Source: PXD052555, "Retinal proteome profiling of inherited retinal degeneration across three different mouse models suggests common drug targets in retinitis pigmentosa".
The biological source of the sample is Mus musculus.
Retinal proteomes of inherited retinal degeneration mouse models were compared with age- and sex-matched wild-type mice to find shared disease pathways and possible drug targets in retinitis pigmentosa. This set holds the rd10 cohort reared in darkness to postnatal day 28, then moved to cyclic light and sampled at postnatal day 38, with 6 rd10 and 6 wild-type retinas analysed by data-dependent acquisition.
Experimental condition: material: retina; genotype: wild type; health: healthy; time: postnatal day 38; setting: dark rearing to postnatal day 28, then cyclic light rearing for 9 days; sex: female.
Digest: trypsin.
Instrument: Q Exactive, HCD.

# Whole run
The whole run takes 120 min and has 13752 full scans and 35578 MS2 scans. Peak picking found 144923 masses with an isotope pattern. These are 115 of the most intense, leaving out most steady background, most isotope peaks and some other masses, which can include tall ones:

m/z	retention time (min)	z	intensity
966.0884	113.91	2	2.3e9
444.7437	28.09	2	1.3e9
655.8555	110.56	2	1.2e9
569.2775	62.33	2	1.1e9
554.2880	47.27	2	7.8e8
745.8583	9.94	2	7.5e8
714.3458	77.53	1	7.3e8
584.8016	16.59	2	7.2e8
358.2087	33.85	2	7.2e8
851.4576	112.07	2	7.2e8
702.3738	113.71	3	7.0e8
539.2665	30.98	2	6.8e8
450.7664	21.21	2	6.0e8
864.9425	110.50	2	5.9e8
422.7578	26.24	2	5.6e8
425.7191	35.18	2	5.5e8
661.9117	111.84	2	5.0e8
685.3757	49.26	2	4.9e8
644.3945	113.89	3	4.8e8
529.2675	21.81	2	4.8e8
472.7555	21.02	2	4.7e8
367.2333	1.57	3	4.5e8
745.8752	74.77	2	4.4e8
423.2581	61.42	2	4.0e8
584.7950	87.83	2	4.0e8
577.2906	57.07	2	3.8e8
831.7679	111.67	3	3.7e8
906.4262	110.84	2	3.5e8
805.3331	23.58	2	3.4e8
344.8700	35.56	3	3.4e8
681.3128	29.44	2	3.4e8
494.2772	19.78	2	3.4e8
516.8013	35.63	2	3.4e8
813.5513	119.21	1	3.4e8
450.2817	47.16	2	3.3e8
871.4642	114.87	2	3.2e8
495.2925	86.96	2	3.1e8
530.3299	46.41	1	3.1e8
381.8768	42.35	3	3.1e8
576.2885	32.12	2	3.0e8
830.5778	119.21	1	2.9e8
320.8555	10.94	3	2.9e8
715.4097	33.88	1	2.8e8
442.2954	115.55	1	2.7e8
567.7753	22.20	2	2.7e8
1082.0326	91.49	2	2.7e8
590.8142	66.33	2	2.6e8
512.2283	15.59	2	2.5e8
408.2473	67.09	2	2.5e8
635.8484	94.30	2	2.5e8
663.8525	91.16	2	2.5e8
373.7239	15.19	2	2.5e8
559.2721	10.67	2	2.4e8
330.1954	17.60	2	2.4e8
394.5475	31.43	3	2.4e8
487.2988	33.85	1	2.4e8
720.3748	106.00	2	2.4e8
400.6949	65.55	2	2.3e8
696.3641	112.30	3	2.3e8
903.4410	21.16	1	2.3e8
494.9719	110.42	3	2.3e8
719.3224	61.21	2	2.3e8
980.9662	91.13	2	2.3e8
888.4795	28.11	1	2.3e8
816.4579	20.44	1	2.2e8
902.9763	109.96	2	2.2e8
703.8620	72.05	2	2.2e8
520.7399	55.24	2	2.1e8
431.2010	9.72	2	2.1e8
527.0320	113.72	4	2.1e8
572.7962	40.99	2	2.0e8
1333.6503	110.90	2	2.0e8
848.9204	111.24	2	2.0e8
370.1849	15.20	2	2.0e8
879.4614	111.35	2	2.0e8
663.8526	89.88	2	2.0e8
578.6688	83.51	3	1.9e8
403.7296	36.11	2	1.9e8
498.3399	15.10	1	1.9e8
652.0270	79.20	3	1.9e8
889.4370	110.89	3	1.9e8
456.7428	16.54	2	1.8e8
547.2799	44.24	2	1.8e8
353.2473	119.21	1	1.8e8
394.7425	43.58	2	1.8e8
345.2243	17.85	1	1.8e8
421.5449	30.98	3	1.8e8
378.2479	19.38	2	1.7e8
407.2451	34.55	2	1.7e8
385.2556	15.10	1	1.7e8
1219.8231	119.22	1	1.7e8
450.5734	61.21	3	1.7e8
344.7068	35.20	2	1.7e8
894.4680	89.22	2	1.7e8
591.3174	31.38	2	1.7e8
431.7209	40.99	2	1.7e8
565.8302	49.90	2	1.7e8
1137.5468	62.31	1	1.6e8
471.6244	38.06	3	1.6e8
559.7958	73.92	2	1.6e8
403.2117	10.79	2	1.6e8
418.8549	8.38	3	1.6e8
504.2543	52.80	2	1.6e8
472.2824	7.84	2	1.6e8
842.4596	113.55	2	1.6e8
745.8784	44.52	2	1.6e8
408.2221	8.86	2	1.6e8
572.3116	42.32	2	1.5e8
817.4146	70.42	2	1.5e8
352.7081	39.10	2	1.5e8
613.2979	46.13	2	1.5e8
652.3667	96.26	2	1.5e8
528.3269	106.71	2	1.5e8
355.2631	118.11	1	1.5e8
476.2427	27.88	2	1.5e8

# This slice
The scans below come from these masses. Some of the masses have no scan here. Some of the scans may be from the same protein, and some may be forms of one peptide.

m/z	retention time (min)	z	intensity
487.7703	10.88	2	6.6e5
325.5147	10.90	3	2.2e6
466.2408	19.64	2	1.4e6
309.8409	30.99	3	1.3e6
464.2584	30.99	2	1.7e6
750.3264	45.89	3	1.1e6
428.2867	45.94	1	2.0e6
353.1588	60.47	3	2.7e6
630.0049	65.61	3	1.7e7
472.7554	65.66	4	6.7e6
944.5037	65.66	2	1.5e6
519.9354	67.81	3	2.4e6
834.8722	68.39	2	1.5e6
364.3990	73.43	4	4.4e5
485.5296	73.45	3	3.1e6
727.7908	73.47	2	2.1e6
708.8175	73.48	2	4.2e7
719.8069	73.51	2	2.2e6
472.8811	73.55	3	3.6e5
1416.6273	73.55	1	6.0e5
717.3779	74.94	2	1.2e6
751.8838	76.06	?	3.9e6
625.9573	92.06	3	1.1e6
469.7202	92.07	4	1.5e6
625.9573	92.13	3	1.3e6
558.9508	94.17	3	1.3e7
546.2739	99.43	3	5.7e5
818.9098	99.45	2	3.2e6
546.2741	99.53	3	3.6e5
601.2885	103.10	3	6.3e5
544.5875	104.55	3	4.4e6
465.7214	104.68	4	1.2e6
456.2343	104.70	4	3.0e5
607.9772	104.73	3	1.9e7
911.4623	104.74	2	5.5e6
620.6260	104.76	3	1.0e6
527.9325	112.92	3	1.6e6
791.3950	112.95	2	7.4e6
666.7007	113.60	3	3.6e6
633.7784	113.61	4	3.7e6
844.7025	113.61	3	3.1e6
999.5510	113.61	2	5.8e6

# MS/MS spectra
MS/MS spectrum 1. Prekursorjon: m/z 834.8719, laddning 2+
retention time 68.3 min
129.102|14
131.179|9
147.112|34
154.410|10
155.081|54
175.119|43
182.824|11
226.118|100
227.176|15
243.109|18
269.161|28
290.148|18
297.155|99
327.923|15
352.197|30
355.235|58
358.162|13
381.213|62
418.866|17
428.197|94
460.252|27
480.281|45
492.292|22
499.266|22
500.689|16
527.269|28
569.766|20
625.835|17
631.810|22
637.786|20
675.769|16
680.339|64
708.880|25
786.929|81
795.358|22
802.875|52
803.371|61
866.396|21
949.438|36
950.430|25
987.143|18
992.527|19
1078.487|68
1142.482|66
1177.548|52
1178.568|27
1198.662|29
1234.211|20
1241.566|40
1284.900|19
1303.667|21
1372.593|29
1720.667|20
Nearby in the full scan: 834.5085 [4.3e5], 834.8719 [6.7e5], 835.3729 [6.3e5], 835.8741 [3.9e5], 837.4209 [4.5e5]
First choice: PGAAMVEM(+15.99)ADGYAVDR
Confidence: very strong, 99%
Competing matches: none in contention
What each peak is:
mz,ion
175.119,y1 +R
290.148,y2 +D
460.252,y4 +AV
680.339,y6 +GY
795.358,y7 +D
866.396,y8 +A
1142.482,y10 +EM(+15.99)
1241.566,y11 +V
1372.593,y12 +M
155.081,b2 +PG
226.118,b3 +A
297.155,b4 +A
428.197,b5 +M
527.269,b6 +V
949.438,y9-CH4SO
1078.487,y10-CH4SO
1177.548,y11-CH4SO
269.161,a4
802.875,p-CH4SO 2+
803.371,p-CH4SO 2+ M+1

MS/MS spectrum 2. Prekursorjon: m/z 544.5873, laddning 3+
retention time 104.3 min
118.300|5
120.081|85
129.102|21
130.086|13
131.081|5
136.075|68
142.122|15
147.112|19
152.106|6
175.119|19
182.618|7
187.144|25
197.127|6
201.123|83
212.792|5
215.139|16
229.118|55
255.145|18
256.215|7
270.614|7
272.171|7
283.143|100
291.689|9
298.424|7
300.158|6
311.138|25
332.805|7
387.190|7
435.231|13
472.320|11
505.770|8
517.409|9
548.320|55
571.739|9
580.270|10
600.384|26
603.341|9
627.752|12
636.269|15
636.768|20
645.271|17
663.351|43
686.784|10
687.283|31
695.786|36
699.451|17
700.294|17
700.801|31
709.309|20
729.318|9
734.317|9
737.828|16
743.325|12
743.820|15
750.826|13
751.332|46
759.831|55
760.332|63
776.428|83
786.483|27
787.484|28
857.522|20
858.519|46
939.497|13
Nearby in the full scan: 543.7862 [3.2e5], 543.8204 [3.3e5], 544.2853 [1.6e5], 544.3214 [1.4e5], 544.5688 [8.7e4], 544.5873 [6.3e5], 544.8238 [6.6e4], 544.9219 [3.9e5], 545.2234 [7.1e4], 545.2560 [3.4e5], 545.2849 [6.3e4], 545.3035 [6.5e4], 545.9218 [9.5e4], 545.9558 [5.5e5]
First choice: LTEEEFIEGTLANK + a calcium ion in place of two protons (+37.947 Da) (site open)
Confidence: weak, 40%
Competing matches: none in contention
What each peak is:
mz,ion
147.112,y1 +K
131.081,y2 2+ +N
603.341,y6
580.270,y10 2+
709.309,y12 2+ +EE
759.831,y13 2+ +T
215.139,b2 +LT
129.102,y1-H2O
130.086,y1-NH3
636.269,y11-NH3 2+
700.294,y12-H2O 2+
700.801,y12-NH3 2+
750.826,y13-H2O 2+
751.332,y13-NH3 2+
197.127,b2-H2O
187.144,a2
120.081,imm(F)
636.768,y11-NH3 2+ M+1
760.332,y13 2+ M+1

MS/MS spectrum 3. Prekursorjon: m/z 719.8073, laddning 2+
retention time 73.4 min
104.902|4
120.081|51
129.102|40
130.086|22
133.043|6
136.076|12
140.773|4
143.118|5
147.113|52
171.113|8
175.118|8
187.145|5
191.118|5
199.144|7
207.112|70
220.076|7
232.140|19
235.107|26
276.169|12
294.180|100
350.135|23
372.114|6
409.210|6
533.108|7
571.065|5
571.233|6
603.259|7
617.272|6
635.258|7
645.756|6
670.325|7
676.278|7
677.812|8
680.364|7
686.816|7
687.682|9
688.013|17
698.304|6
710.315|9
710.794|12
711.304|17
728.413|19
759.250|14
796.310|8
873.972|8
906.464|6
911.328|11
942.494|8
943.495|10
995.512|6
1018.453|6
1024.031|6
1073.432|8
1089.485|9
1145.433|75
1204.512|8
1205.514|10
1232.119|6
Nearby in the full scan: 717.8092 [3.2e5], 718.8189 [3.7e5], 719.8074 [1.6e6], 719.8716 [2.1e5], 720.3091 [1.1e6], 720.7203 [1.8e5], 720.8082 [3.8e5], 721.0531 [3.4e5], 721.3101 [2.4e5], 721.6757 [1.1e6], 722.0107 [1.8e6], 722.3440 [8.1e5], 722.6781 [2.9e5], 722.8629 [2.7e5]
First choice: SFDANSDGTLDFK with a sodium ion in place of a proton (+21.982 Da) (unlocalised)
Confidence: strong, 90%
Competing matches: none in contention
What each peak is:
mz,ion
147.113,y1 +K
294.180,y2 +F
409.210,y3 +D
680.364,y6 +GTL
1018.453,y9 +NSD(+21.98)
1089.485,y10 +A
1204.512,y11 +D
235.107,b2 +SF
350.135,b3 +D
759.250,b7
1145.433,b11
129.102,y1-H2O
130.086,y1-NH3
276.169,y2-H2O
207.112,a2
710.794,p-H2O 2+
711.304,p-NH3 2+
120.081,imm(F)
1205.514,y11 M+1

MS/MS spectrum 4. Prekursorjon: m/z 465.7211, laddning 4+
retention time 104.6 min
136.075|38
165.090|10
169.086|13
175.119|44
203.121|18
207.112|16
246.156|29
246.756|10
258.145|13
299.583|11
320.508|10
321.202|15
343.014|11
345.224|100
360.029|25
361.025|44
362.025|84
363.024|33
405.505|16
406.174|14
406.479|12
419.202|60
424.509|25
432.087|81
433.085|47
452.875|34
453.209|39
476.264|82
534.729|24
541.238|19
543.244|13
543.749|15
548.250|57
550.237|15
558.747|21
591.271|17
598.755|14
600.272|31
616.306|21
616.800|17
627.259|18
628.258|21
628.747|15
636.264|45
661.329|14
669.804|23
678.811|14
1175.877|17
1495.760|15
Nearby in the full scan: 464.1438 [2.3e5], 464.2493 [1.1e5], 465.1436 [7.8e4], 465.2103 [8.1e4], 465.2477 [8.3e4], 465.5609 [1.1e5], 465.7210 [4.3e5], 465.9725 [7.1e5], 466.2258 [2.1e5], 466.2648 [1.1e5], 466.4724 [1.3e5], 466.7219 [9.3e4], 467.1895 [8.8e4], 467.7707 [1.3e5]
First choice: RFDEILEASDGIMVAR with a calcium ion in place of two protons (+37.947 Da) (unlocalised)
Confidence: strong, 90%
Competing matches: none in contention
What each peak is:
mz,ion
175.119,y1 +R
246.156,y2 +A
345.224,y3 +V
476.264,y4 +M
600.272,y11 2+
419.202,b3 +RFD
548.250,b4 +E
661.329,b5 +I
550.237,b9 2+
636.264,b11 2+ +DG
534.729,y10-H2O 2+
591.271,y11-H2O 2+
541.238,b9-H2O 2+
627.259,b11-H2O 2+

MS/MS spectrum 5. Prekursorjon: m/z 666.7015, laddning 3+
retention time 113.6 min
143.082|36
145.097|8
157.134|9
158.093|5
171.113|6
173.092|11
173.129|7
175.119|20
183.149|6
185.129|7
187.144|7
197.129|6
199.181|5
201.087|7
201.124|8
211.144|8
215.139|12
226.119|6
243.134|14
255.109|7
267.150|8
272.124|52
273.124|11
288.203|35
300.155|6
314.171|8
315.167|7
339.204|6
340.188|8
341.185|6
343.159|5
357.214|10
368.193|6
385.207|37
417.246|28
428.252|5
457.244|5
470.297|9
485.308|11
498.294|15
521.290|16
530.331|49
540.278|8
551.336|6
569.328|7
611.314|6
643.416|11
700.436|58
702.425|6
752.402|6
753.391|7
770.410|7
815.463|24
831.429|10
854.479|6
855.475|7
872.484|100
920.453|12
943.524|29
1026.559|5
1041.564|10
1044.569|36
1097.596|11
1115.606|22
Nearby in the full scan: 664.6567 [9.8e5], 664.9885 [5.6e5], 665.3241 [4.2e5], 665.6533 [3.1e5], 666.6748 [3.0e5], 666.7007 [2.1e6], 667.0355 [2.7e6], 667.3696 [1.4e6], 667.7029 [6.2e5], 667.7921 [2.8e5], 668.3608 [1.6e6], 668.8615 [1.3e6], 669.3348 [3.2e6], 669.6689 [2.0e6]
First choice: AAELIANSLATAGDGLIELR
Confidence: very strong, 99%
Competing matches: none in contention
What each peak is:
mz,ion
175.119,y1 +R
288.203,y2 +L
417.246,y3 +E
530.331,y4 +I
643.416,y5 +L
700.436,y6 +G
815.463,y7 +D
872.484,y8 +G
943.524,y9 +A
1044.569,y10 +T
1115.606,y11 +A
143.082,b2 +AA
272.124,b3 +E
385.207,b4 +L
498.294,b5 +I
569.328,b6 +A
770.410,b8 +NS
158.093,y1-NH3
854.479,y8-H2O
1026.559,y10-H2O
1097.596,y11-H2O
855.475,y17-NH3 2+
752.402,b8-H2O
357.214,a4
470.297,a5
145.097,internal AT-CO
157.134,internal IA-CO
171.113,internal GL
173.092,internal AT
173.129,internal SL-CO
185.129,internal IA
201.087,internal AE
201.124,internal SL
215.139,internal EL-CO
243.134,internal EL
314.171,internal AEL
315.167,internal NSL
343.159,internal GDGL

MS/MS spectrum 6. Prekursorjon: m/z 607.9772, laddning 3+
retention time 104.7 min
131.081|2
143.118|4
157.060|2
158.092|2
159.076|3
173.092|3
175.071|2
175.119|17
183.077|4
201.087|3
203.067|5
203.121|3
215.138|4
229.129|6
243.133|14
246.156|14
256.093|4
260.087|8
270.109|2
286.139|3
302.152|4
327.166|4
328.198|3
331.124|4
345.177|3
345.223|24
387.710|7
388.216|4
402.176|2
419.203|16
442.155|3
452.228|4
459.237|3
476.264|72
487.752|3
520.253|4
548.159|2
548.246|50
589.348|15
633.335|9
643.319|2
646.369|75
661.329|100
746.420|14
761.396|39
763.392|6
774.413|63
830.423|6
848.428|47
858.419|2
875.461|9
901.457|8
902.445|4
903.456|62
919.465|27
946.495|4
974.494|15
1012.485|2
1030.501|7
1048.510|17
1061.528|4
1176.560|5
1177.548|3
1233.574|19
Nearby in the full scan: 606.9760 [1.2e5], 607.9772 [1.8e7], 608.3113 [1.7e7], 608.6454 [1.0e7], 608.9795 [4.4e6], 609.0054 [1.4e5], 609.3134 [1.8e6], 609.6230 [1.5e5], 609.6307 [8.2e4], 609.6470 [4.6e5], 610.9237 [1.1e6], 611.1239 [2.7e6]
Compared with scan 4, this peptide measures about 37.95 Da lighter. Recurring here: that scan's b3, b4, b5, y1, y2, y3 and y4.
First choice: RFDEILEASDGIMVAR
Confidence: very strong, 99%
Competing matches: none in contention
What each peak is:
mz,ion
175.119,y1 +R
246.156,y2 +A
345.223,y3 +V
476.264,y4 +M
589.348,y5 +I
646.369,y6 +G
761.396,y7 +D
848.428,y8 +S
919.465,y9 +A
1048.510,y10 +E
419.203,b3 +RFD
548.246,b4 +E
661.329,b5 +I
774.413,b6 +L
387.710,b6 2+
903.456,b7 +E
452.228,b7 2+
974.494,b8 +A
487.752,b8 2+
1061.528,b9 +S
1176.560,b10 +D
1233.574,b11 +G
158.092,y1-NH3
229.129,y2-NH3
328.198,y3-NH3
459.237,y4-NH3
830.423,y8-H2O
901.457,y9-H2O
902.445,y9-NH3
1030.501,y10-H2O
402.176,b3-NH3
643.319,b5-H2O
520.253,a4
633.335,a5
746.420,a6
875.461,a7
946.495,a8
131.081,internal AS-CO
159.076,internal AS
173.092,internal EA-CO
175.071,internal SD-CO
183.077,internal EA-H2O
201.087,internal EA
203.067,internal SD
215.138,internal EI-CO
243.133,internal EI
260.087,internal SDG
286.139,internal DGI
302.152,internal GIM
331.124,internal ASDG

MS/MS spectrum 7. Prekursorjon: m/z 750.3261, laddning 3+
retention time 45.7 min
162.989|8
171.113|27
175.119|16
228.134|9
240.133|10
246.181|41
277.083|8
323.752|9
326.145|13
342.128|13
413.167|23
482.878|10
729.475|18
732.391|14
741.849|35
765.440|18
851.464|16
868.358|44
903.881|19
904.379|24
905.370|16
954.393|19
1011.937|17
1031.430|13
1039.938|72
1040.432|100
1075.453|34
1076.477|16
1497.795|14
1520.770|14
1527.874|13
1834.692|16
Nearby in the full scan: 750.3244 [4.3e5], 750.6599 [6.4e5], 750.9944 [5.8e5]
First choice: VAGGGTAGGDRWEGEDEDEDVK
Confidence: strong, 90%
Competing matches: none in contention
What each peak is:
mz,ion
246.181,y2 +VK
868.358,y15 2+
903.881,y16 2+ +A
954.393,y17 2+ +T
1039.938,y20 2+ +GGG
1075.453,y21 2+ +A
171.113,b2 +VA
228.134,b3 +G
904.379,y16 2+ M+1
1040.432,y20 2+ M+1

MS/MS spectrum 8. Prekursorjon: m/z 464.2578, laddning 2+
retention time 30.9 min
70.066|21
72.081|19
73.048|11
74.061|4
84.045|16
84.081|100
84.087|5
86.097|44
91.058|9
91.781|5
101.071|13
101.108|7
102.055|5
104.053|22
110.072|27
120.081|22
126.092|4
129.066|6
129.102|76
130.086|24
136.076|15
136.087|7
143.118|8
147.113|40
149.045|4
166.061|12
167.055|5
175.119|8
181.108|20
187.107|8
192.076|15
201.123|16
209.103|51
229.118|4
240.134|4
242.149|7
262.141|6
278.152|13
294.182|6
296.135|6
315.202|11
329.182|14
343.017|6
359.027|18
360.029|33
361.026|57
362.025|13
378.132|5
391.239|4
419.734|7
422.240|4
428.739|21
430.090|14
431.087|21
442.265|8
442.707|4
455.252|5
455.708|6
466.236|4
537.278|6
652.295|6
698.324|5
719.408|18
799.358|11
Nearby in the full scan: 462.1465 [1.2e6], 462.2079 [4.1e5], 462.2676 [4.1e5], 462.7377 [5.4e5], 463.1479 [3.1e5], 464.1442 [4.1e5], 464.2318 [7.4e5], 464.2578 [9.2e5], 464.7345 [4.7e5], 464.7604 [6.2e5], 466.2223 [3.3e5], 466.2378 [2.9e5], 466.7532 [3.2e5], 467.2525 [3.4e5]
First choice: AHSIQIMK
Confidence: very strong, 99%
Competing matches: none in contention
What each peak is:
mz,ion
147.113,y1 +K
278.152,y2 +M
391.239,y3 +I
719.408,y6 +SIQ
428.739,y7 2+ +H
209.103,b2 +AH
296.135,b3 +S
537.278,b5 +IQ
129.102,y1-H2O
130.086,y1-NH3
419.734,y7-H2O 2+
181.108,a2
455.252,p-H2O 2+
329.182,internal SIQ
442.265,internal SIQI
84.045,imm(Q-NH3)
84.081,imm(K-NH3)
86.097,imm(L/I)
101.071,imm(Q)
101.108,imm(K)
104.053,imm(M)
110.072,imm(H)

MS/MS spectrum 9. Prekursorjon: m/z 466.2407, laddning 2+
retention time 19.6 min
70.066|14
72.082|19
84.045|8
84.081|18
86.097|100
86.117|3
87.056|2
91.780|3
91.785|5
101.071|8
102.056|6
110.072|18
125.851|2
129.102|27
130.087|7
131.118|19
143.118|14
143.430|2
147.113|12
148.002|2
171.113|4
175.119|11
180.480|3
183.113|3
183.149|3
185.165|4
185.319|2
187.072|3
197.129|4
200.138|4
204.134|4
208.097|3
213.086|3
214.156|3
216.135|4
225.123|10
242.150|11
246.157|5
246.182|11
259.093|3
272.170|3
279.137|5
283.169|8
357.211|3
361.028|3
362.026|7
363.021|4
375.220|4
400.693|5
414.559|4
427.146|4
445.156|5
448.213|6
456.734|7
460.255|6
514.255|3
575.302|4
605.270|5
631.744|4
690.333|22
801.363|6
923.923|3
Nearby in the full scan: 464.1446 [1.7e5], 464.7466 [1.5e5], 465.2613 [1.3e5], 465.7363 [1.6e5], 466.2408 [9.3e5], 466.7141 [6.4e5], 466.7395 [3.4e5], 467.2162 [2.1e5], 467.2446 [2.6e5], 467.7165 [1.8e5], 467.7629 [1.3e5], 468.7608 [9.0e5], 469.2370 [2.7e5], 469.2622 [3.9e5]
First choice: LQDAEEVK
Confidence: very strong, 99%
Competing matches: none in contention
What each peak is:
mz,ion
147.113,y1 +K
246.182,y2 +V
375.220,y3 +E
575.302,y5 +AE
690.333,y6 +D
242.150,b2 +LQ
129.102,y1-H2O
130.087,y1-NH3
357.211,y3-H2O
801.363,y7-NH3
400.693,y7-H2O 2+
225.123,b2-NH3
214.156,a2
187.072,internal DA
259.093,internal EE
445.156,internal DAEE
72.082,imm(V)
84.045,imm(E-H2O)
84.081,imm(K-NH3)
86.097,imm(L/I)
101.071,imm(Q)
102.056,imm(E)

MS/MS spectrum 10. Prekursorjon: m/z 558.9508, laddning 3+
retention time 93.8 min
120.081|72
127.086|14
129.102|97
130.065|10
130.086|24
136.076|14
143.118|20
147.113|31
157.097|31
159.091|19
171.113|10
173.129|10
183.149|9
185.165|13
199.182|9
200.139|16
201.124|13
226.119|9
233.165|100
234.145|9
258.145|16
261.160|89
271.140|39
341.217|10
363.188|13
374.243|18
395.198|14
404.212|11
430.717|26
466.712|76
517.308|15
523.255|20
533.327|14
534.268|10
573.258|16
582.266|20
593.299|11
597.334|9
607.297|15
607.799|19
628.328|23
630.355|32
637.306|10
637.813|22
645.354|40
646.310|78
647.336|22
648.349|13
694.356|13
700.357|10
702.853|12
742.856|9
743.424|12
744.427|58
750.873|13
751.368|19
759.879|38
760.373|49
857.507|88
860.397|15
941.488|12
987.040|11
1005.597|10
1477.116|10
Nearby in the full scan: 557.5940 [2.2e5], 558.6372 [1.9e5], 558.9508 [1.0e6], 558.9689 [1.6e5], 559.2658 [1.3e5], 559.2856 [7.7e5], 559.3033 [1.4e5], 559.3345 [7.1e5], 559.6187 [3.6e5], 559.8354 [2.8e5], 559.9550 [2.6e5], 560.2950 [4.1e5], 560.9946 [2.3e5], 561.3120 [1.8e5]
First choice: GVNLPGAAVDLPAVSEK + a calcium ion in place of two protons (+37.947 Da) (site open)
Confidence: weak, 40%
Competing matches: none in contention
What each peak is:
mz,ion
147.113,y1 +K
363.188,y3 +SE
743.424,y7
646.310,y13 2+
702.853,y14 2+ +L
759.879,y15 2+ +N
157.097,b2 +GV
271.140,b3 +N
130.086,y1-NH3
258.145,y2-H2O
637.306,y13-H2O 2+
750.873,y15-H2O 2+
751.368,y15-NH3 2+
129.102,a2
226.119,internal PGA

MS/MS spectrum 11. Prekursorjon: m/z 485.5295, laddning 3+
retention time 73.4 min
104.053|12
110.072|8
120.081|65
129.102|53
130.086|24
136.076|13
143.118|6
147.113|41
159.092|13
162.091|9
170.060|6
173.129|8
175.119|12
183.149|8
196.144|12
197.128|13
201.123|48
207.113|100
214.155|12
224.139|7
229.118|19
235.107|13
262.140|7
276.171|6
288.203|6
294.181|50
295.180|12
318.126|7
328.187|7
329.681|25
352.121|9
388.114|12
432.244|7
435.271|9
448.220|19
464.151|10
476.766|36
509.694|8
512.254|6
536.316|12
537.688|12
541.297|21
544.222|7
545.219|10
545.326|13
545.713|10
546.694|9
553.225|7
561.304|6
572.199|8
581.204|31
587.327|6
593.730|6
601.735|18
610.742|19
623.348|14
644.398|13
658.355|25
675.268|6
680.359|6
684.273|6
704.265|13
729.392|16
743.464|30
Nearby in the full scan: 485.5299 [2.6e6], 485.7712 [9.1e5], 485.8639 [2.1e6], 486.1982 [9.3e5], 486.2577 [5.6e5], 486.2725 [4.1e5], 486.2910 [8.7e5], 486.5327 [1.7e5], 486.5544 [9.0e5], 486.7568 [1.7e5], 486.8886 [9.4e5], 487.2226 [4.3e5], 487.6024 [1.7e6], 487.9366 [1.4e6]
Against scan 3, the neutral mass is about 15.97 Da heavier. Recurring here: that scan's b2, y1, y2 and y6.
First choice: SFDANSDGTLDFK and a calcium ion in place of two protons (+37.947 Da), position not fixed by the fragments
Confidence: strong, 90%
Competing matches: none in contention
What each peak is:
mz,ion
147.113,y1 +K
294.181,y2 +F
680.359,y6
553.225,y10 2+
610.742,y11 2+ +D
684.273,y12 2+ +F
235.107,b2 +SF
129.102,y1-H2O
130.086,y1-NH3
276.171,y2-H2O
544.222,y10-H2O 2+
601.735,y11-H2O 2+
675.268,y12-H2O 2+
207.113,a2
120.081,imm(F)

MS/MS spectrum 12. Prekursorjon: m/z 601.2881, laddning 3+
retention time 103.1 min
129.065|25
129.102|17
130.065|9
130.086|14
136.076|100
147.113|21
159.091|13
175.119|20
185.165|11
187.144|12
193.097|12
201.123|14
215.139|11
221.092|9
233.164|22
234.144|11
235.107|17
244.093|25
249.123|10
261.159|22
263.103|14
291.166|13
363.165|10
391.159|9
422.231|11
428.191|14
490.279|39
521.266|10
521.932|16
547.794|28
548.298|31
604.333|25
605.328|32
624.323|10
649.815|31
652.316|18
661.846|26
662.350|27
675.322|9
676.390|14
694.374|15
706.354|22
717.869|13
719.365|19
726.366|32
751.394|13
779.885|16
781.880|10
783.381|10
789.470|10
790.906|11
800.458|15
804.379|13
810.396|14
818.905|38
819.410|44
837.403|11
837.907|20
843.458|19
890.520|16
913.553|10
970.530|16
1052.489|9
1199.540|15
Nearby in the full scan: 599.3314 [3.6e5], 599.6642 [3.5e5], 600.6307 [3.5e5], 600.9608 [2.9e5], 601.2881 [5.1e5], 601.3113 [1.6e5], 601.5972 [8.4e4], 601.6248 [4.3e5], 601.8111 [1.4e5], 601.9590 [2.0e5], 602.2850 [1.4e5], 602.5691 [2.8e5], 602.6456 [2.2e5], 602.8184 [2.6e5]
First choice: GADFLVTEVENGGSLGSK + a sodium ion in place of a proton (+21.982 Da) (site open)
Confidence: strong, 90%
Competing matches: none in contention
What each peak is:
mz,ion
147.113,y1 +K
234.144,y2 +S
291.166,y3 +G
548.298,y6 +GSL
605.328,y7 +G
719.365,y8 +N
1199.540,y12
649.815,y13 2+ +V
706.354,y14 2+ +L
779.885,y15 2+ +F
837.403,y16 2+ +D
129.065,b2 +GA
244.093,b3 +D
391.159,b4 +F
129.102,y1-H2O
130.086,y1-NH3
363.165,a4
837.907,y16 2+ M+1

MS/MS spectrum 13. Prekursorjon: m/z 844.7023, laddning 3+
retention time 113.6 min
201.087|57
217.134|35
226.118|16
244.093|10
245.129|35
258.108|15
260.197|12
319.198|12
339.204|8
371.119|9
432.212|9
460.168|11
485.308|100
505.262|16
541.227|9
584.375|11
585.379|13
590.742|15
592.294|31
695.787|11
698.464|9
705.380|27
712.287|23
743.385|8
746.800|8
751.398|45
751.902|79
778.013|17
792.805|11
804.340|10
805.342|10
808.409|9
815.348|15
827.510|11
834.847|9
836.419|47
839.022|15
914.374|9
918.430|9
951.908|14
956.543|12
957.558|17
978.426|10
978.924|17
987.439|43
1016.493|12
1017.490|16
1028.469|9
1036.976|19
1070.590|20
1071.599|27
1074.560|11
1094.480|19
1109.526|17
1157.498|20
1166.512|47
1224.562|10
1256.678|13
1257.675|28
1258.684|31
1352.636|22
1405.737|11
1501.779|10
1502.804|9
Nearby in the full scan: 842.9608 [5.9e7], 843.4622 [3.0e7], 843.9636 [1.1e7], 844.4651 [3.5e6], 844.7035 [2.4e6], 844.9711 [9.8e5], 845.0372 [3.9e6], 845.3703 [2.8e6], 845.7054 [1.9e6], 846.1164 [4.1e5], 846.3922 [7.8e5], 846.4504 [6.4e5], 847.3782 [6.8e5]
First choice: AEGSDVANAVLDGADC(+57.02)IMLSGETAK plus a calcium ion in place of two protons (+37.947 Da), site not determined
Confidence: strong, 90%
Competing matches: none in contention
What each peak is:
mz,ion
319.198,y3 +TAK
505.262,y5 +GE
592.294,y6 +S
705.380,y7 +L
836.419,y8 +M
1109.526,y10 +C(+57.02)I
1224.562,y11 +D
1352.636,y13 +GA
951.908,y18 2+
987.439,y19 2+ +A
1036.976,y20 2+ +V
1094.480,y21 2+ +D
1166.512,y23 2+ +GS
778.013,y23 3+
201.087,b2 +AE
258.108,b3 +G
460.168,b5 +SD
815.348,b9
978.426,y19-H2O 2+
978.924,y19-NH3 2+
1028.469,y20-NH3 2+
1157.498,y23-H2O 2+
541.227,b6-H2O
839.022,p-NH3 3+
244.093,internal GAD

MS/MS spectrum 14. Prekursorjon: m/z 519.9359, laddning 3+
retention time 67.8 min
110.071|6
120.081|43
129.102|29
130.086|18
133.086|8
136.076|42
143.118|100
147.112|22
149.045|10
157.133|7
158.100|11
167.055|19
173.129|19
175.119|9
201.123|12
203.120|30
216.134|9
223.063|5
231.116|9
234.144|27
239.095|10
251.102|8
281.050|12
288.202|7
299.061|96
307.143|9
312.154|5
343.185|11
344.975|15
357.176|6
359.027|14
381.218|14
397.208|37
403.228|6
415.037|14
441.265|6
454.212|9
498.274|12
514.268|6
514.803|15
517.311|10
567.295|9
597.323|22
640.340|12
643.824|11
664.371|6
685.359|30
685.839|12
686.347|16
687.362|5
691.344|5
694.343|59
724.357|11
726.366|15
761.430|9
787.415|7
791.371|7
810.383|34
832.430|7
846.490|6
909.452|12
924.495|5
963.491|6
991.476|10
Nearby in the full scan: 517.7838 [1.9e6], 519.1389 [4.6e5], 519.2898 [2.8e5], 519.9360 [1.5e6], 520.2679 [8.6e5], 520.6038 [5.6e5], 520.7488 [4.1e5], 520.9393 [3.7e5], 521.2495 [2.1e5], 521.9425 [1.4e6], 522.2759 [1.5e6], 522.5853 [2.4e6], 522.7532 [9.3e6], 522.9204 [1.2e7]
First choice: (+57.02)-ITRQEFESIYSK
Confidence: strong, 85%
Competing matches: none in contention
What each peak is:
mz,ion
147.112,y1 +K
234.144,y2 +S
397.208,y3 +Y
597.323,y5 +SI
726.366,y6 +E
643.824,y10 2+
694.343,y11 2+ +T
685.359,b5
343.185,b5 2+
832.430,b6 +F
129.102,y1-H2O
130.086,y1-NH3
216.134,y2-H2O
143.118,a1
173.129,internal SI-CO
201.123,internal SI
251.102,internal YS
120.081,imm(F)
136.076,imm(Y)

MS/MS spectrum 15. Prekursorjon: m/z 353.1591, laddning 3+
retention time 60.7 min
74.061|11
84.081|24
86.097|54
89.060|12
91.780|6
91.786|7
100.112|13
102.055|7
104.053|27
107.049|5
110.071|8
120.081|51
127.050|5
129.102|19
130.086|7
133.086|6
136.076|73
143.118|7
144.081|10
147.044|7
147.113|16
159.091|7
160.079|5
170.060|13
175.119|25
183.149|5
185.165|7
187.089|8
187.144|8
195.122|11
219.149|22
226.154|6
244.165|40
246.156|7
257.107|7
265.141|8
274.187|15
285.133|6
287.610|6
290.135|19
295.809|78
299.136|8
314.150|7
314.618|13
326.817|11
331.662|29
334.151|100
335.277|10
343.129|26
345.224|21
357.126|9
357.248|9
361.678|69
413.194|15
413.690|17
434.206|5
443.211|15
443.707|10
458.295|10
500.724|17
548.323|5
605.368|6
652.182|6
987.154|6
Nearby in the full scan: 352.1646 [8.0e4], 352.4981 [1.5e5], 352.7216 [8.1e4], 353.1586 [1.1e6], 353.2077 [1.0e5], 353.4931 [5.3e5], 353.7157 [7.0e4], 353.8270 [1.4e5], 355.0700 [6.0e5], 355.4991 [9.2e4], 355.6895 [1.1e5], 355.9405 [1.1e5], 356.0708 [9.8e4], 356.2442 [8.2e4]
First choice: GDYPLEAVR, carrying a calcium ion in place of two protons (+37.947 Da) at an undetermined site
Confidence: strong, 90%
Competing matches: none in contention
What each peak is:
mz,ion
175.119,y1 +R
274.187,y2 +V
345.224,y3 +A
361.678,y6 2+ +PLE(+37.95)
443.211,y7 2+ +Y
295.809,y7 3+
500.724,y8 2+ +D
334.151,y8 3+
434.206,y7-H2O 2+
86.097,imm(L/I)
136.076,imm(Y)

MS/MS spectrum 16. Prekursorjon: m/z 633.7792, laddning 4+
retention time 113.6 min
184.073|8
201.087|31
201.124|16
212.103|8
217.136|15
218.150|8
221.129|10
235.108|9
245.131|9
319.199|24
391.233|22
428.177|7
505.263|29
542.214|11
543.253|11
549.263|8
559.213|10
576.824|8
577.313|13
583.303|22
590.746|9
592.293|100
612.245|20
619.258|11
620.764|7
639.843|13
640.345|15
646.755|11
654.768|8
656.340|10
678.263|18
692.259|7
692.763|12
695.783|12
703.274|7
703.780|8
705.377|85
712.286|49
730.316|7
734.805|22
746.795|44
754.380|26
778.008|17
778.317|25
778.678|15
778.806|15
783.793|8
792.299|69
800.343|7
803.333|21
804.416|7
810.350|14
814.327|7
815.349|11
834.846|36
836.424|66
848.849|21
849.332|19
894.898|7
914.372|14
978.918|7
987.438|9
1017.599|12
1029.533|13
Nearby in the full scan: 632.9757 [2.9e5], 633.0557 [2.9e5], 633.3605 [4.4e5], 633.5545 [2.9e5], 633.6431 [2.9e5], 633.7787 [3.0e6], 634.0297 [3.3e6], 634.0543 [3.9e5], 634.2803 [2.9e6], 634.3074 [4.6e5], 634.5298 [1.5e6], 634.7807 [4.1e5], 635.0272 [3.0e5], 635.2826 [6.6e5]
First choice: AEGSDVANAVLDGADC(+57.02)IMLSGETAK + a calcium ion in place of two protons (+37.947 Da) (site open)
Confidence: weak, 40%
Competing matches: none in contention
What each peak is:
mz,ion
218.150,y2 +AK
319.199,y3 +T
505.263,y5 +GE
592.293,y6 +S
705.377,y7 +L
836.424,y8 +M
894.898,y17 2+
987.438,y19 2+ +AN
201.087,b2 +AE
815.349,b9
201.124,y2-NH3
978.918,y19-NH3 2+

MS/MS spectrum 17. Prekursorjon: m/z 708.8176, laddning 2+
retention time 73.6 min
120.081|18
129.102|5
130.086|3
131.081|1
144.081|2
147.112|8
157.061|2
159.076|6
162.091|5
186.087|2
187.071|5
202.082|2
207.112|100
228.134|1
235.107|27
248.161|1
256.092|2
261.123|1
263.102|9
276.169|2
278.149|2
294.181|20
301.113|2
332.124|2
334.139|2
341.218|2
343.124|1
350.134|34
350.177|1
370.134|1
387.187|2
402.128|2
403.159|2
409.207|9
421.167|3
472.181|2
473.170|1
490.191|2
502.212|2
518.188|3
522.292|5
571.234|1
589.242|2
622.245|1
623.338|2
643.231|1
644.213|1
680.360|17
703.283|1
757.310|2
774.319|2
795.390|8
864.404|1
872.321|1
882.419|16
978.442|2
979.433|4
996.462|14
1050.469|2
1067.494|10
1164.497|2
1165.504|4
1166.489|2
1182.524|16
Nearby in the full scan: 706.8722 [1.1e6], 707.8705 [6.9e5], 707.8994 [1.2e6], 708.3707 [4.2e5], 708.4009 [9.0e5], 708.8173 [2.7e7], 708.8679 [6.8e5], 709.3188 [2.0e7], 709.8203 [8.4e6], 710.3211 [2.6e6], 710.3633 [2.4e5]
Relative to scan 3, the neutral mass is about 21.98 Da lighter. The peaks in common include scan 3's b2, b3, y1, y2, y3 and y6. Moved by the same mass: scan 3's y9 to 996.462, y10 to 1067.494, y11 to 1182.524.
First choice: SFDANSDGTLDFK
Confidence: very strong, 99%
Competing matches: none in contention
What each peak is:
mz,ion
147.112,y1 +K
294.181,y2 +F
409.207,y3 +D
522.292,y4 +L
623.338,y5 +T
680.360,y6 +G
795.390,y7 +D
882.419,y8 +S
996.462,y9 +N
1067.494,y10 +A
1182.524,y11 +D
235.107,b2 +SF
350.134,b3 +D
421.167,b4 +A
622.245,b6 +NS
129.102,y1-H2O
130.086,y1-NH3
276.169,y2-H2O
864.404,y8-H2O
978.442,y9-H2O
979.433,y9-NH3
1050.469,y10-NH3
1165.504,y11-NH3
332.124,b3-H2O
403.159,b4-H2O
518.188,b5-NH3
207.112,a2
131.081,internal GT-CO
159.076,internal GT
186.087,internal AN
187.071,internal DA
202.082,internal NS
263.102,internal FD
301.113,internal DAN
334.139,internal FDA
387.187,internal DGTL
120.081,imm(F)

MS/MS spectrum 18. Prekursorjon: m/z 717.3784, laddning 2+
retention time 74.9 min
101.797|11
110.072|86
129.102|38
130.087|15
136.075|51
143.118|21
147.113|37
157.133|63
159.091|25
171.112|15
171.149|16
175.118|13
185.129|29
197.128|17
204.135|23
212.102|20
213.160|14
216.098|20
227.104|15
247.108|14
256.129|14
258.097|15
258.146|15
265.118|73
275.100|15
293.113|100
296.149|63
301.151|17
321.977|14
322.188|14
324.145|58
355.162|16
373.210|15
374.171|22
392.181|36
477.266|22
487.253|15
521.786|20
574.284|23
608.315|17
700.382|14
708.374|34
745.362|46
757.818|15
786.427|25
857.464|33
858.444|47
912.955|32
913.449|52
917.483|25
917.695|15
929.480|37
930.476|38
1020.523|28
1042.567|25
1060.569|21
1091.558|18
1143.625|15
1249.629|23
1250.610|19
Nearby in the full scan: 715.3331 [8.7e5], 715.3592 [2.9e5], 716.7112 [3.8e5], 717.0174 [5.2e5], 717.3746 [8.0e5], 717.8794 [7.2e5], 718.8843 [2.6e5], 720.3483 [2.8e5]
First choice: EYVIALHMTTAGK
Confidence: very strong, 99%
Competing matches: none in contention
What each peak is:
mz,ion
147.113,y1 +K
204.135,y2 +G
477.266,y5 +TTA
608.315,y6 +M
745.362,y7 +H
858.444,y8 +L
929.480,y9 +A
1042.567,y10 +I
521.786,y10 2+
293.113,b2 +EY
392.181,b3 +V
129.102,y1-H2O
130.087,y1-NH3
258.146,y3-NH3
296.149,y6-NH3 2+
275.100,b2-H2O
374.171,b3-H2O
487.253,b4-H2O
265.118,a2
708.374,p-H2O 2+
157.133,internal IA-CO
185.129,internal IA
213.160,internal VI
322.188,internal ALH
110.072,imm(H)
136.075,imm(Y)
930.476,y9 M+1

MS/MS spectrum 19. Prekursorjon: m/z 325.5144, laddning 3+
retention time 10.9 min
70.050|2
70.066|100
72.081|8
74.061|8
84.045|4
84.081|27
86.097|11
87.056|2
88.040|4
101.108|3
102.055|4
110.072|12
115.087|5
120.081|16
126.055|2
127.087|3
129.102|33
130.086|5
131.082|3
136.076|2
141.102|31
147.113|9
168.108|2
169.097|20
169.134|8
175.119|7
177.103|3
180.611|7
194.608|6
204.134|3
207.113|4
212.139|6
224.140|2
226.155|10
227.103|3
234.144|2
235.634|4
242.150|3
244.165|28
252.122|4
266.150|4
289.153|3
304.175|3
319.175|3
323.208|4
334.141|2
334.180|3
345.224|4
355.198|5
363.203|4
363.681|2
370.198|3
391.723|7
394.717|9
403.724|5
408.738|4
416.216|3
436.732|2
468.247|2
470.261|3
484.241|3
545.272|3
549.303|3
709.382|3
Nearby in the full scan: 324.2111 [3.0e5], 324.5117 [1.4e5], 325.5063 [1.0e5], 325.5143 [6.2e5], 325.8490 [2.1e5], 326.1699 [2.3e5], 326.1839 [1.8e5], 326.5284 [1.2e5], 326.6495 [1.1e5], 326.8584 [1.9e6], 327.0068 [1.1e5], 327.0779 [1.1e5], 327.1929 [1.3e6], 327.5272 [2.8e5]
First choice: PAPAPAPEPK
Confidence: strong, 90%
Competing matches: none in contention
What each peak is:
mz,ion
147.113,y1 +K
74.061,y1 2+
244.165,y2 +P
470.261,y4 +PE
235.634,y4 2+
709.382,y7 +APA
355.198,y7 2+
403.724,y8 2+ +P
169.097,b2 +PA
266.150,b3 +P
129.102,y1-H2O
130.086,y1-NH3
226.155,y2-H2O
394.717,y8-H2O 2+
319.175,b4-H2O
141.102,a2
227.103,internal PE
70.066,imm(P)
84.045,imm(E-H2O)
84.081,imm(K-NH3)
101.108,imm(K)
102.055,imm(E)

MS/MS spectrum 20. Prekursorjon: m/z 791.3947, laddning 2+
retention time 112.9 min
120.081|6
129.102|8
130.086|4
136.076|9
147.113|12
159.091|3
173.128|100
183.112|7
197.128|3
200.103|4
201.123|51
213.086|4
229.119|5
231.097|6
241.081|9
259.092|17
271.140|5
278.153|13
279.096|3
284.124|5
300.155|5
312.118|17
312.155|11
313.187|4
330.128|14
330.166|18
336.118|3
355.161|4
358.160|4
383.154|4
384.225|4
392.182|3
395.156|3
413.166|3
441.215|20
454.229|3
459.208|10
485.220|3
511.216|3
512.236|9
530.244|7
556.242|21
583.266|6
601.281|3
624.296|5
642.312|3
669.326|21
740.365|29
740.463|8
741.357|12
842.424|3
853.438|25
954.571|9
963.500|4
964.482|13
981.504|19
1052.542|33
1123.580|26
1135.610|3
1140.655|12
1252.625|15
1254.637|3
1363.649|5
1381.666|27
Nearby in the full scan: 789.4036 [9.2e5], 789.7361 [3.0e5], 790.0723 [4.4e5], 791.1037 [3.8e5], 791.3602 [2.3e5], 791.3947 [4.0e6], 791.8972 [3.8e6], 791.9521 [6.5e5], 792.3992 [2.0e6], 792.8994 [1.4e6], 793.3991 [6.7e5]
First choice: TVEEAAQLALDYMK
Confidence: very strong, 99%
Competing matches: none in contention
What each peak is:
mz,ion
147.113,y1 +K
278.153,y2 +M
441.215,y3 +Y
556.242,y4 +D
669.326,y5 +L
740.365,y6 +A
981.504,y8 +QL
1052.542,y9 +A
1123.580,y10 +A
1252.625,y11 +E
1381.666,y12 +E
201.123,b2 +TV
330.166,b3 +E
459.208,b4 +E
530.244,b5 +A
601.281,b6 +A
842.424,b8 +QL
129.102,y1-H2O
130.086,y1-NH3
963.500,y8-H2O
964.482,y8-NH3
1363.649,y12-H2O
183.112,b2-H2O
312.155,b3-H2O
512.236,b5-H2O
583.266,b6-H2O
173.128,a2
200.103,internal AQ
229.119,internal VE
231.097,internal EE-CO
241.081,internal EE-H2O
259.092,internal EE
271.140,internal AAQ
279.096,internal DY
300.155,internal ALD
312.118,internal EEA-H2O
313.187,internal AQL
330.128,internal EEA
358.160,internal VEE
384.225,internal AAQL
392.182,internal LDY
136.076,imm(Y)

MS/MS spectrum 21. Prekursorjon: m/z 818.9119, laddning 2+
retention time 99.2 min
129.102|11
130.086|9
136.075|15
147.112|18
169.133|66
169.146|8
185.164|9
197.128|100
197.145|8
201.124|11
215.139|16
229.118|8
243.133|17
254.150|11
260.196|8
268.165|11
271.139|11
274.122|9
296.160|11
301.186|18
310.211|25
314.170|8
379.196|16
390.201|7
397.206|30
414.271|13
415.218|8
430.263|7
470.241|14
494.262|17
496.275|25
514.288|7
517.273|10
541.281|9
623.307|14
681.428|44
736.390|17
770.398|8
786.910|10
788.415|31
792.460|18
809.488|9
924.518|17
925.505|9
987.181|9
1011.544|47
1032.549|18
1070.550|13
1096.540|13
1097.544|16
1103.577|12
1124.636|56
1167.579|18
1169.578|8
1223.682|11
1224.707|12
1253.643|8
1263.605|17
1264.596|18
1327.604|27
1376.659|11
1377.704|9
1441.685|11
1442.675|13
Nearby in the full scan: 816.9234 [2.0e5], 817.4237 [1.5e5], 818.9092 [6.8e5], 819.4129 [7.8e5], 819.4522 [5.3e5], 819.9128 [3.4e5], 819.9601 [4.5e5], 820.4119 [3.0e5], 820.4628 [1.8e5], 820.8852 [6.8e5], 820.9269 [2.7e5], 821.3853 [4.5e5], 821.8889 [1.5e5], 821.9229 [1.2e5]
First choice: PVIC(+57.02)ATQMLESM(+15.99)IK
Confidence: very strong, 99%
Competing matches: none in contention
What each peak is:
mz,ion
147.112,y1 +K
260.196,y2 +I
494.262,y4 +SM(+15.99)
623.307,y5 +E
736.390,y6 +L
1096.540,y9 +TQM
1167.579,y10 +A
1327.604,y11 +C(+57.02)
197.128,b2 +PV
310.211,b3 +I
470.241,b4 +C(+57.02)
541.281,b5 +A
770.398,b7 +TQ
129.102,y1-H2O
130.086,y1-NH3
390.201,y3-NH3
430.263,y4-CH4SO
1103.577,y10-CH4SO
1263.605,y11-CH4SO
169.133,a2
786.910,p-CH4SO 2+
1097.544,y9 M+1

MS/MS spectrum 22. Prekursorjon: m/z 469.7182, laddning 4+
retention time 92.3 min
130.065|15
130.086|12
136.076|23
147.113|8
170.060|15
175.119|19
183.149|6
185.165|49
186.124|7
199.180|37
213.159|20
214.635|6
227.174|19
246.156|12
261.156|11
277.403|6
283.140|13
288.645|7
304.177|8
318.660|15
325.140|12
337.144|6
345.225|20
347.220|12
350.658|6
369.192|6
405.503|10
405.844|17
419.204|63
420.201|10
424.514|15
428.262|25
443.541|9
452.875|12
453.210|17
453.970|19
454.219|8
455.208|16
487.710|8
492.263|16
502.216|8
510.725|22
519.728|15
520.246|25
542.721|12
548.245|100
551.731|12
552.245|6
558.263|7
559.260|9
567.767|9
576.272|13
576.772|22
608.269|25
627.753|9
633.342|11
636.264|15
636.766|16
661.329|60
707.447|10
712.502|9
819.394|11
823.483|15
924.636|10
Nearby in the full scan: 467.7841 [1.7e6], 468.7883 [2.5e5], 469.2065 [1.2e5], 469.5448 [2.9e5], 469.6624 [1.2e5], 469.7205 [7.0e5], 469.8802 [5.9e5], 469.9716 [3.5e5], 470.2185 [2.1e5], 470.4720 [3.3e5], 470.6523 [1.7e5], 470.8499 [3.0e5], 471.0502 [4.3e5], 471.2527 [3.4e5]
Against scan 4, the neutral mass is about 15.99 Da heavier. The peaks in common include scan 4's b3, b4, b5, b11 2+, y1, y2 and y3. Moved by the same mass, divided by the ion's charge: scan 4's y4 to 492.263, y11 2+ to 608.269.
First choice: RFDEILEASDGIM(+15.99)VAR and a calcium ion in place of two protons (+37.947 Da), position not fixed by the fragments
Confidence: strong, 90%
Competing matches: none in contention
What each peak is:
mz,ion
175.119,y1 +R
246.156,y2 +A
345.225,y3 +V
492.263,y4 +M(+15.99)
551.731,y10 2+
608.269,y11 2+ +L
304.177,b2 +RF
419.204,b3 +D
548.245,b4 +E
661.329,b5 +I
636.264,b11 2+
428.262,y4-CH4SO
519.728,y10-CH4SO 2+
542.721,y10-H2O 2+
576.272,y11-CH4SO 2+
627.753,b11-NH3 2+
636.766,b11 2+ M+1

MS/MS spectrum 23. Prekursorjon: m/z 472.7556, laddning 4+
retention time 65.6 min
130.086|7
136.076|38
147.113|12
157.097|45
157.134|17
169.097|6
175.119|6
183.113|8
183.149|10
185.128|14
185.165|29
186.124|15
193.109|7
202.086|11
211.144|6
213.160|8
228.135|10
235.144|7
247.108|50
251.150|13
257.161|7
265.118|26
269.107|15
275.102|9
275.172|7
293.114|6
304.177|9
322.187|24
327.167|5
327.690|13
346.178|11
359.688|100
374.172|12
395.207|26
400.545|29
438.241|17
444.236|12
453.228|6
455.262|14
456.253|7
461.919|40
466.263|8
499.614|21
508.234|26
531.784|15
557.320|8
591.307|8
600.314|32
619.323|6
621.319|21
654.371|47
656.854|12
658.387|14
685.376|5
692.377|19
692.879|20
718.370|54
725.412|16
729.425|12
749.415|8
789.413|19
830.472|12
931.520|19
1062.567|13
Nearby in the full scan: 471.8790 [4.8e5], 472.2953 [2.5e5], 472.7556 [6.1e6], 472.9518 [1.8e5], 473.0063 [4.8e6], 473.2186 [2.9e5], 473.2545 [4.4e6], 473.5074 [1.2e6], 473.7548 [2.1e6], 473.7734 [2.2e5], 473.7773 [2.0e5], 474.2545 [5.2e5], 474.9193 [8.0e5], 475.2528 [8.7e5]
Relative to scan 18, this peptide measures about 454.25 Da heavier. Shared peaks include that scan's b2 and y1. Shifted by that mass: that scan's y2 to 658.387 (y6 here), y5 to 931.520 (y9 here), y6 to 1062.567 (y10 here).
First choice: EYVIALHMTTAGKPTQK
Confidence: very strong, 99%
Competing matches: none in contention
What each peak is:
mz,ion
147.113,y1 +K
275.172,y2 +Q
658.387,y6
729.425,y7 +A
830.472,y8 +T
931.520,y9 +T
466.263,y9 2+
1062.567,y10 +M
531.784,y10 2+
600.314,y11 2+ +H
400.545,y11 3+
656.854,y12 2+ +L
438.241,y12 3+
692.377,y13 2+ +A
461.919,y13 3+
499.614,y14 3+ +I
293.114,b2 +EY
130.086,y1-NH3
257.161,y2-H2O
455.262,y4-H2O
228.135,y4-H2O 2+
591.307,y11-H2O 2+
275.102,b2-H2O
374.172,b3-H2O
265.118,a2
322.187,internal ALH
327.167,internal PTQ
453.228,internal ALHM
136.076,imm(Y)
692.879,y13 2+ M+1

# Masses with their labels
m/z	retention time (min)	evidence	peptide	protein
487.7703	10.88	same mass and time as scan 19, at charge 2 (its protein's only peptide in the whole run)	PAPAPAPEPK	Kmt2a (rests on one peptide)
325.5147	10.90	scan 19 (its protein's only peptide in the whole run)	PAPAPAPEPK	Kmt2a (rests on one peptide)
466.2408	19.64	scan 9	LQDAEEVK	Kif5c
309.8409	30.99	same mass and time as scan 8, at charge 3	AHSIQIMK	Rpl18a
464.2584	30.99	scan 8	AHSIQIMK	Rpl18a
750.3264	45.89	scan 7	VAGGGTAGGDRWEGEDEDEDVK	Eif3j1 (or a close relative)
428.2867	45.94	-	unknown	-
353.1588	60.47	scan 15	GDYPLEAVR with a calcium ion in place of two protons (+37.947 Da) (unlocalised)	Pkm
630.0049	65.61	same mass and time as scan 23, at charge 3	EYVIALHMTTAGKPTQK	Rcvrn
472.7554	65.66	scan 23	EYVIALHMTTAGKPTQK	Rcvrn
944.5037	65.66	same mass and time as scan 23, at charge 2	EYVIALHMTTAGKPTQK	Rcvrn
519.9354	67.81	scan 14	(+57.02)-ITRQEFESIYSK	Rcvrn
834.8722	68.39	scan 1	PGAAMVEM(+15.99)ADGYAVDR	Hnrnpl
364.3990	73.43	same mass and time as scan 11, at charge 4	SFDANSDGTLDFK with a calcium ion in place of two protons (+37.947 Da) (unlocalised)	Rcvrn
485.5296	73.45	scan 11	SFDANSDGTLDFK, carrying a calcium ion in place of two protons (+37.947 Da) at an undetermined site	Rcvrn
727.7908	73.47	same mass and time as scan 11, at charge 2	SFDANSDGTLDFK and a calcium ion in place of two protons (+37.947 Da), position not fixed by the fragments	Rcvrn
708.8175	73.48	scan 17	SFDANSDGTLDFK	Rcvrn
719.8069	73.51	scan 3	SFDANSDGTLDFK plus a sodium ion in place of a proton (+21.982 Da), site not determined	Rcvrn
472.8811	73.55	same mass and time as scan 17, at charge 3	SFDANSDGTLDFK	Rcvrn
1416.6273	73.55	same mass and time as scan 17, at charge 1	SFDANSDGTLDFK	Rcvrn
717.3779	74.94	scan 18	EYVIALHMTTAGK	Rcvrn
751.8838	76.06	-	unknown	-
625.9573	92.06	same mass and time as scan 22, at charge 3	RFDEILEASDGIM(+15.99)VAR, carrying a calcium ion in place of two protons (+37.947 Da) at an undetermined site	Pkm
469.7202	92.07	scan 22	RFDEILEASDGIM(+15.99)VAR, carrying a calcium ion in place of two protons (+37.947 Da) at an undetermined site	Pkm
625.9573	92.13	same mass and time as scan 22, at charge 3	RFDEILEASDGIM(+15.99)VAR with a calcium ion in place of two protons (+37.947 Da) (unlocalised)	Pkm
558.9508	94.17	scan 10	GVNLPGAAVDLPAVSEK with a calcium ion in place of two protons (+37.947 Da) (unlocalised) (only a guess)	Pkm, if the peptide is right
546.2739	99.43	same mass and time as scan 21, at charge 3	PVIC(+57.02)ATQMLESM(+15.99)IK	Pkm
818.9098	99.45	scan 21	PVIC(+57.02)ATQMLESM(+15.99)IK	Pkm
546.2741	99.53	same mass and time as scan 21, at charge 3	PVIC(+57.02)ATQMLESM(+15.99)IK	Pkm
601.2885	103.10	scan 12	GADFLVTEVENGGSLGSK with a sodium ion in place of a proton (+21.982 Da) (unlocalised)	Pkm
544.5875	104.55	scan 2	LTEEEFIEGTLANK plus a calcium ion in place of two protons (+37.947 Da), site not determined (only a guess)	Rcvrn, if the peptide is right
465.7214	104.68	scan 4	RFDEILEASDGIMVAR with a calcium ion in place of two protons (+37.947 Da) (unlocalised)	Pkm
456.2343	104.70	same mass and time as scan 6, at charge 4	RFDEILEASDGIMVAR	Pkm
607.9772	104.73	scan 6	RFDEILEASDGIMVAR	Pkm
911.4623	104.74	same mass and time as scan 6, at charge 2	RFDEILEASDGIMVAR	Pkm
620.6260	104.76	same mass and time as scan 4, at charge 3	RFDEILEASDGIMVAR + a calcium ion in place of two protons (+37.947 Da) (site open)	Pkm
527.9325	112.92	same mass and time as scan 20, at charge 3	TVEEAAQLALDYMK	Asrgl1
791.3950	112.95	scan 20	TVEEAAQLALDYMK	Asrgl1
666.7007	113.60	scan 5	AAELIANSLATAGDGLIELR	Phb1
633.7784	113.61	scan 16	AEGSDVANAVLDGADC(+57.02)IMLSGETAK + a calcium ion in place of two protons (+37.947 Da) (site open) (only a guess)	Pkm, if the peptide is right
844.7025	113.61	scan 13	AEGSDVANAVLDGADC(+57.02)IMLSGETAK + a calcium ion in place of two protons (+37.947 Da) (site open)	Pkm
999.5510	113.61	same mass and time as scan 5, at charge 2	AAELIANSLATAGDGLIELR	Phb1

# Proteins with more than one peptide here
- Scans 3, 11, 14, 17, 18 and 23: 4 peptides of Recoverin (Rcvrn, P34057). These scans cover residues 44-55 and 72-101 of its 202 residues. Scan 2 may belong here too.
- Scans 4, 6, 12, 13, 15, 21 and 22: 5 peptides of Pyruvate kinase PKM (Pkm, P52480). These scans cover residues 189-206, 279-294, 323-336 and 343-376 of its 531 residues. Scans 10 and 16 may belong here too.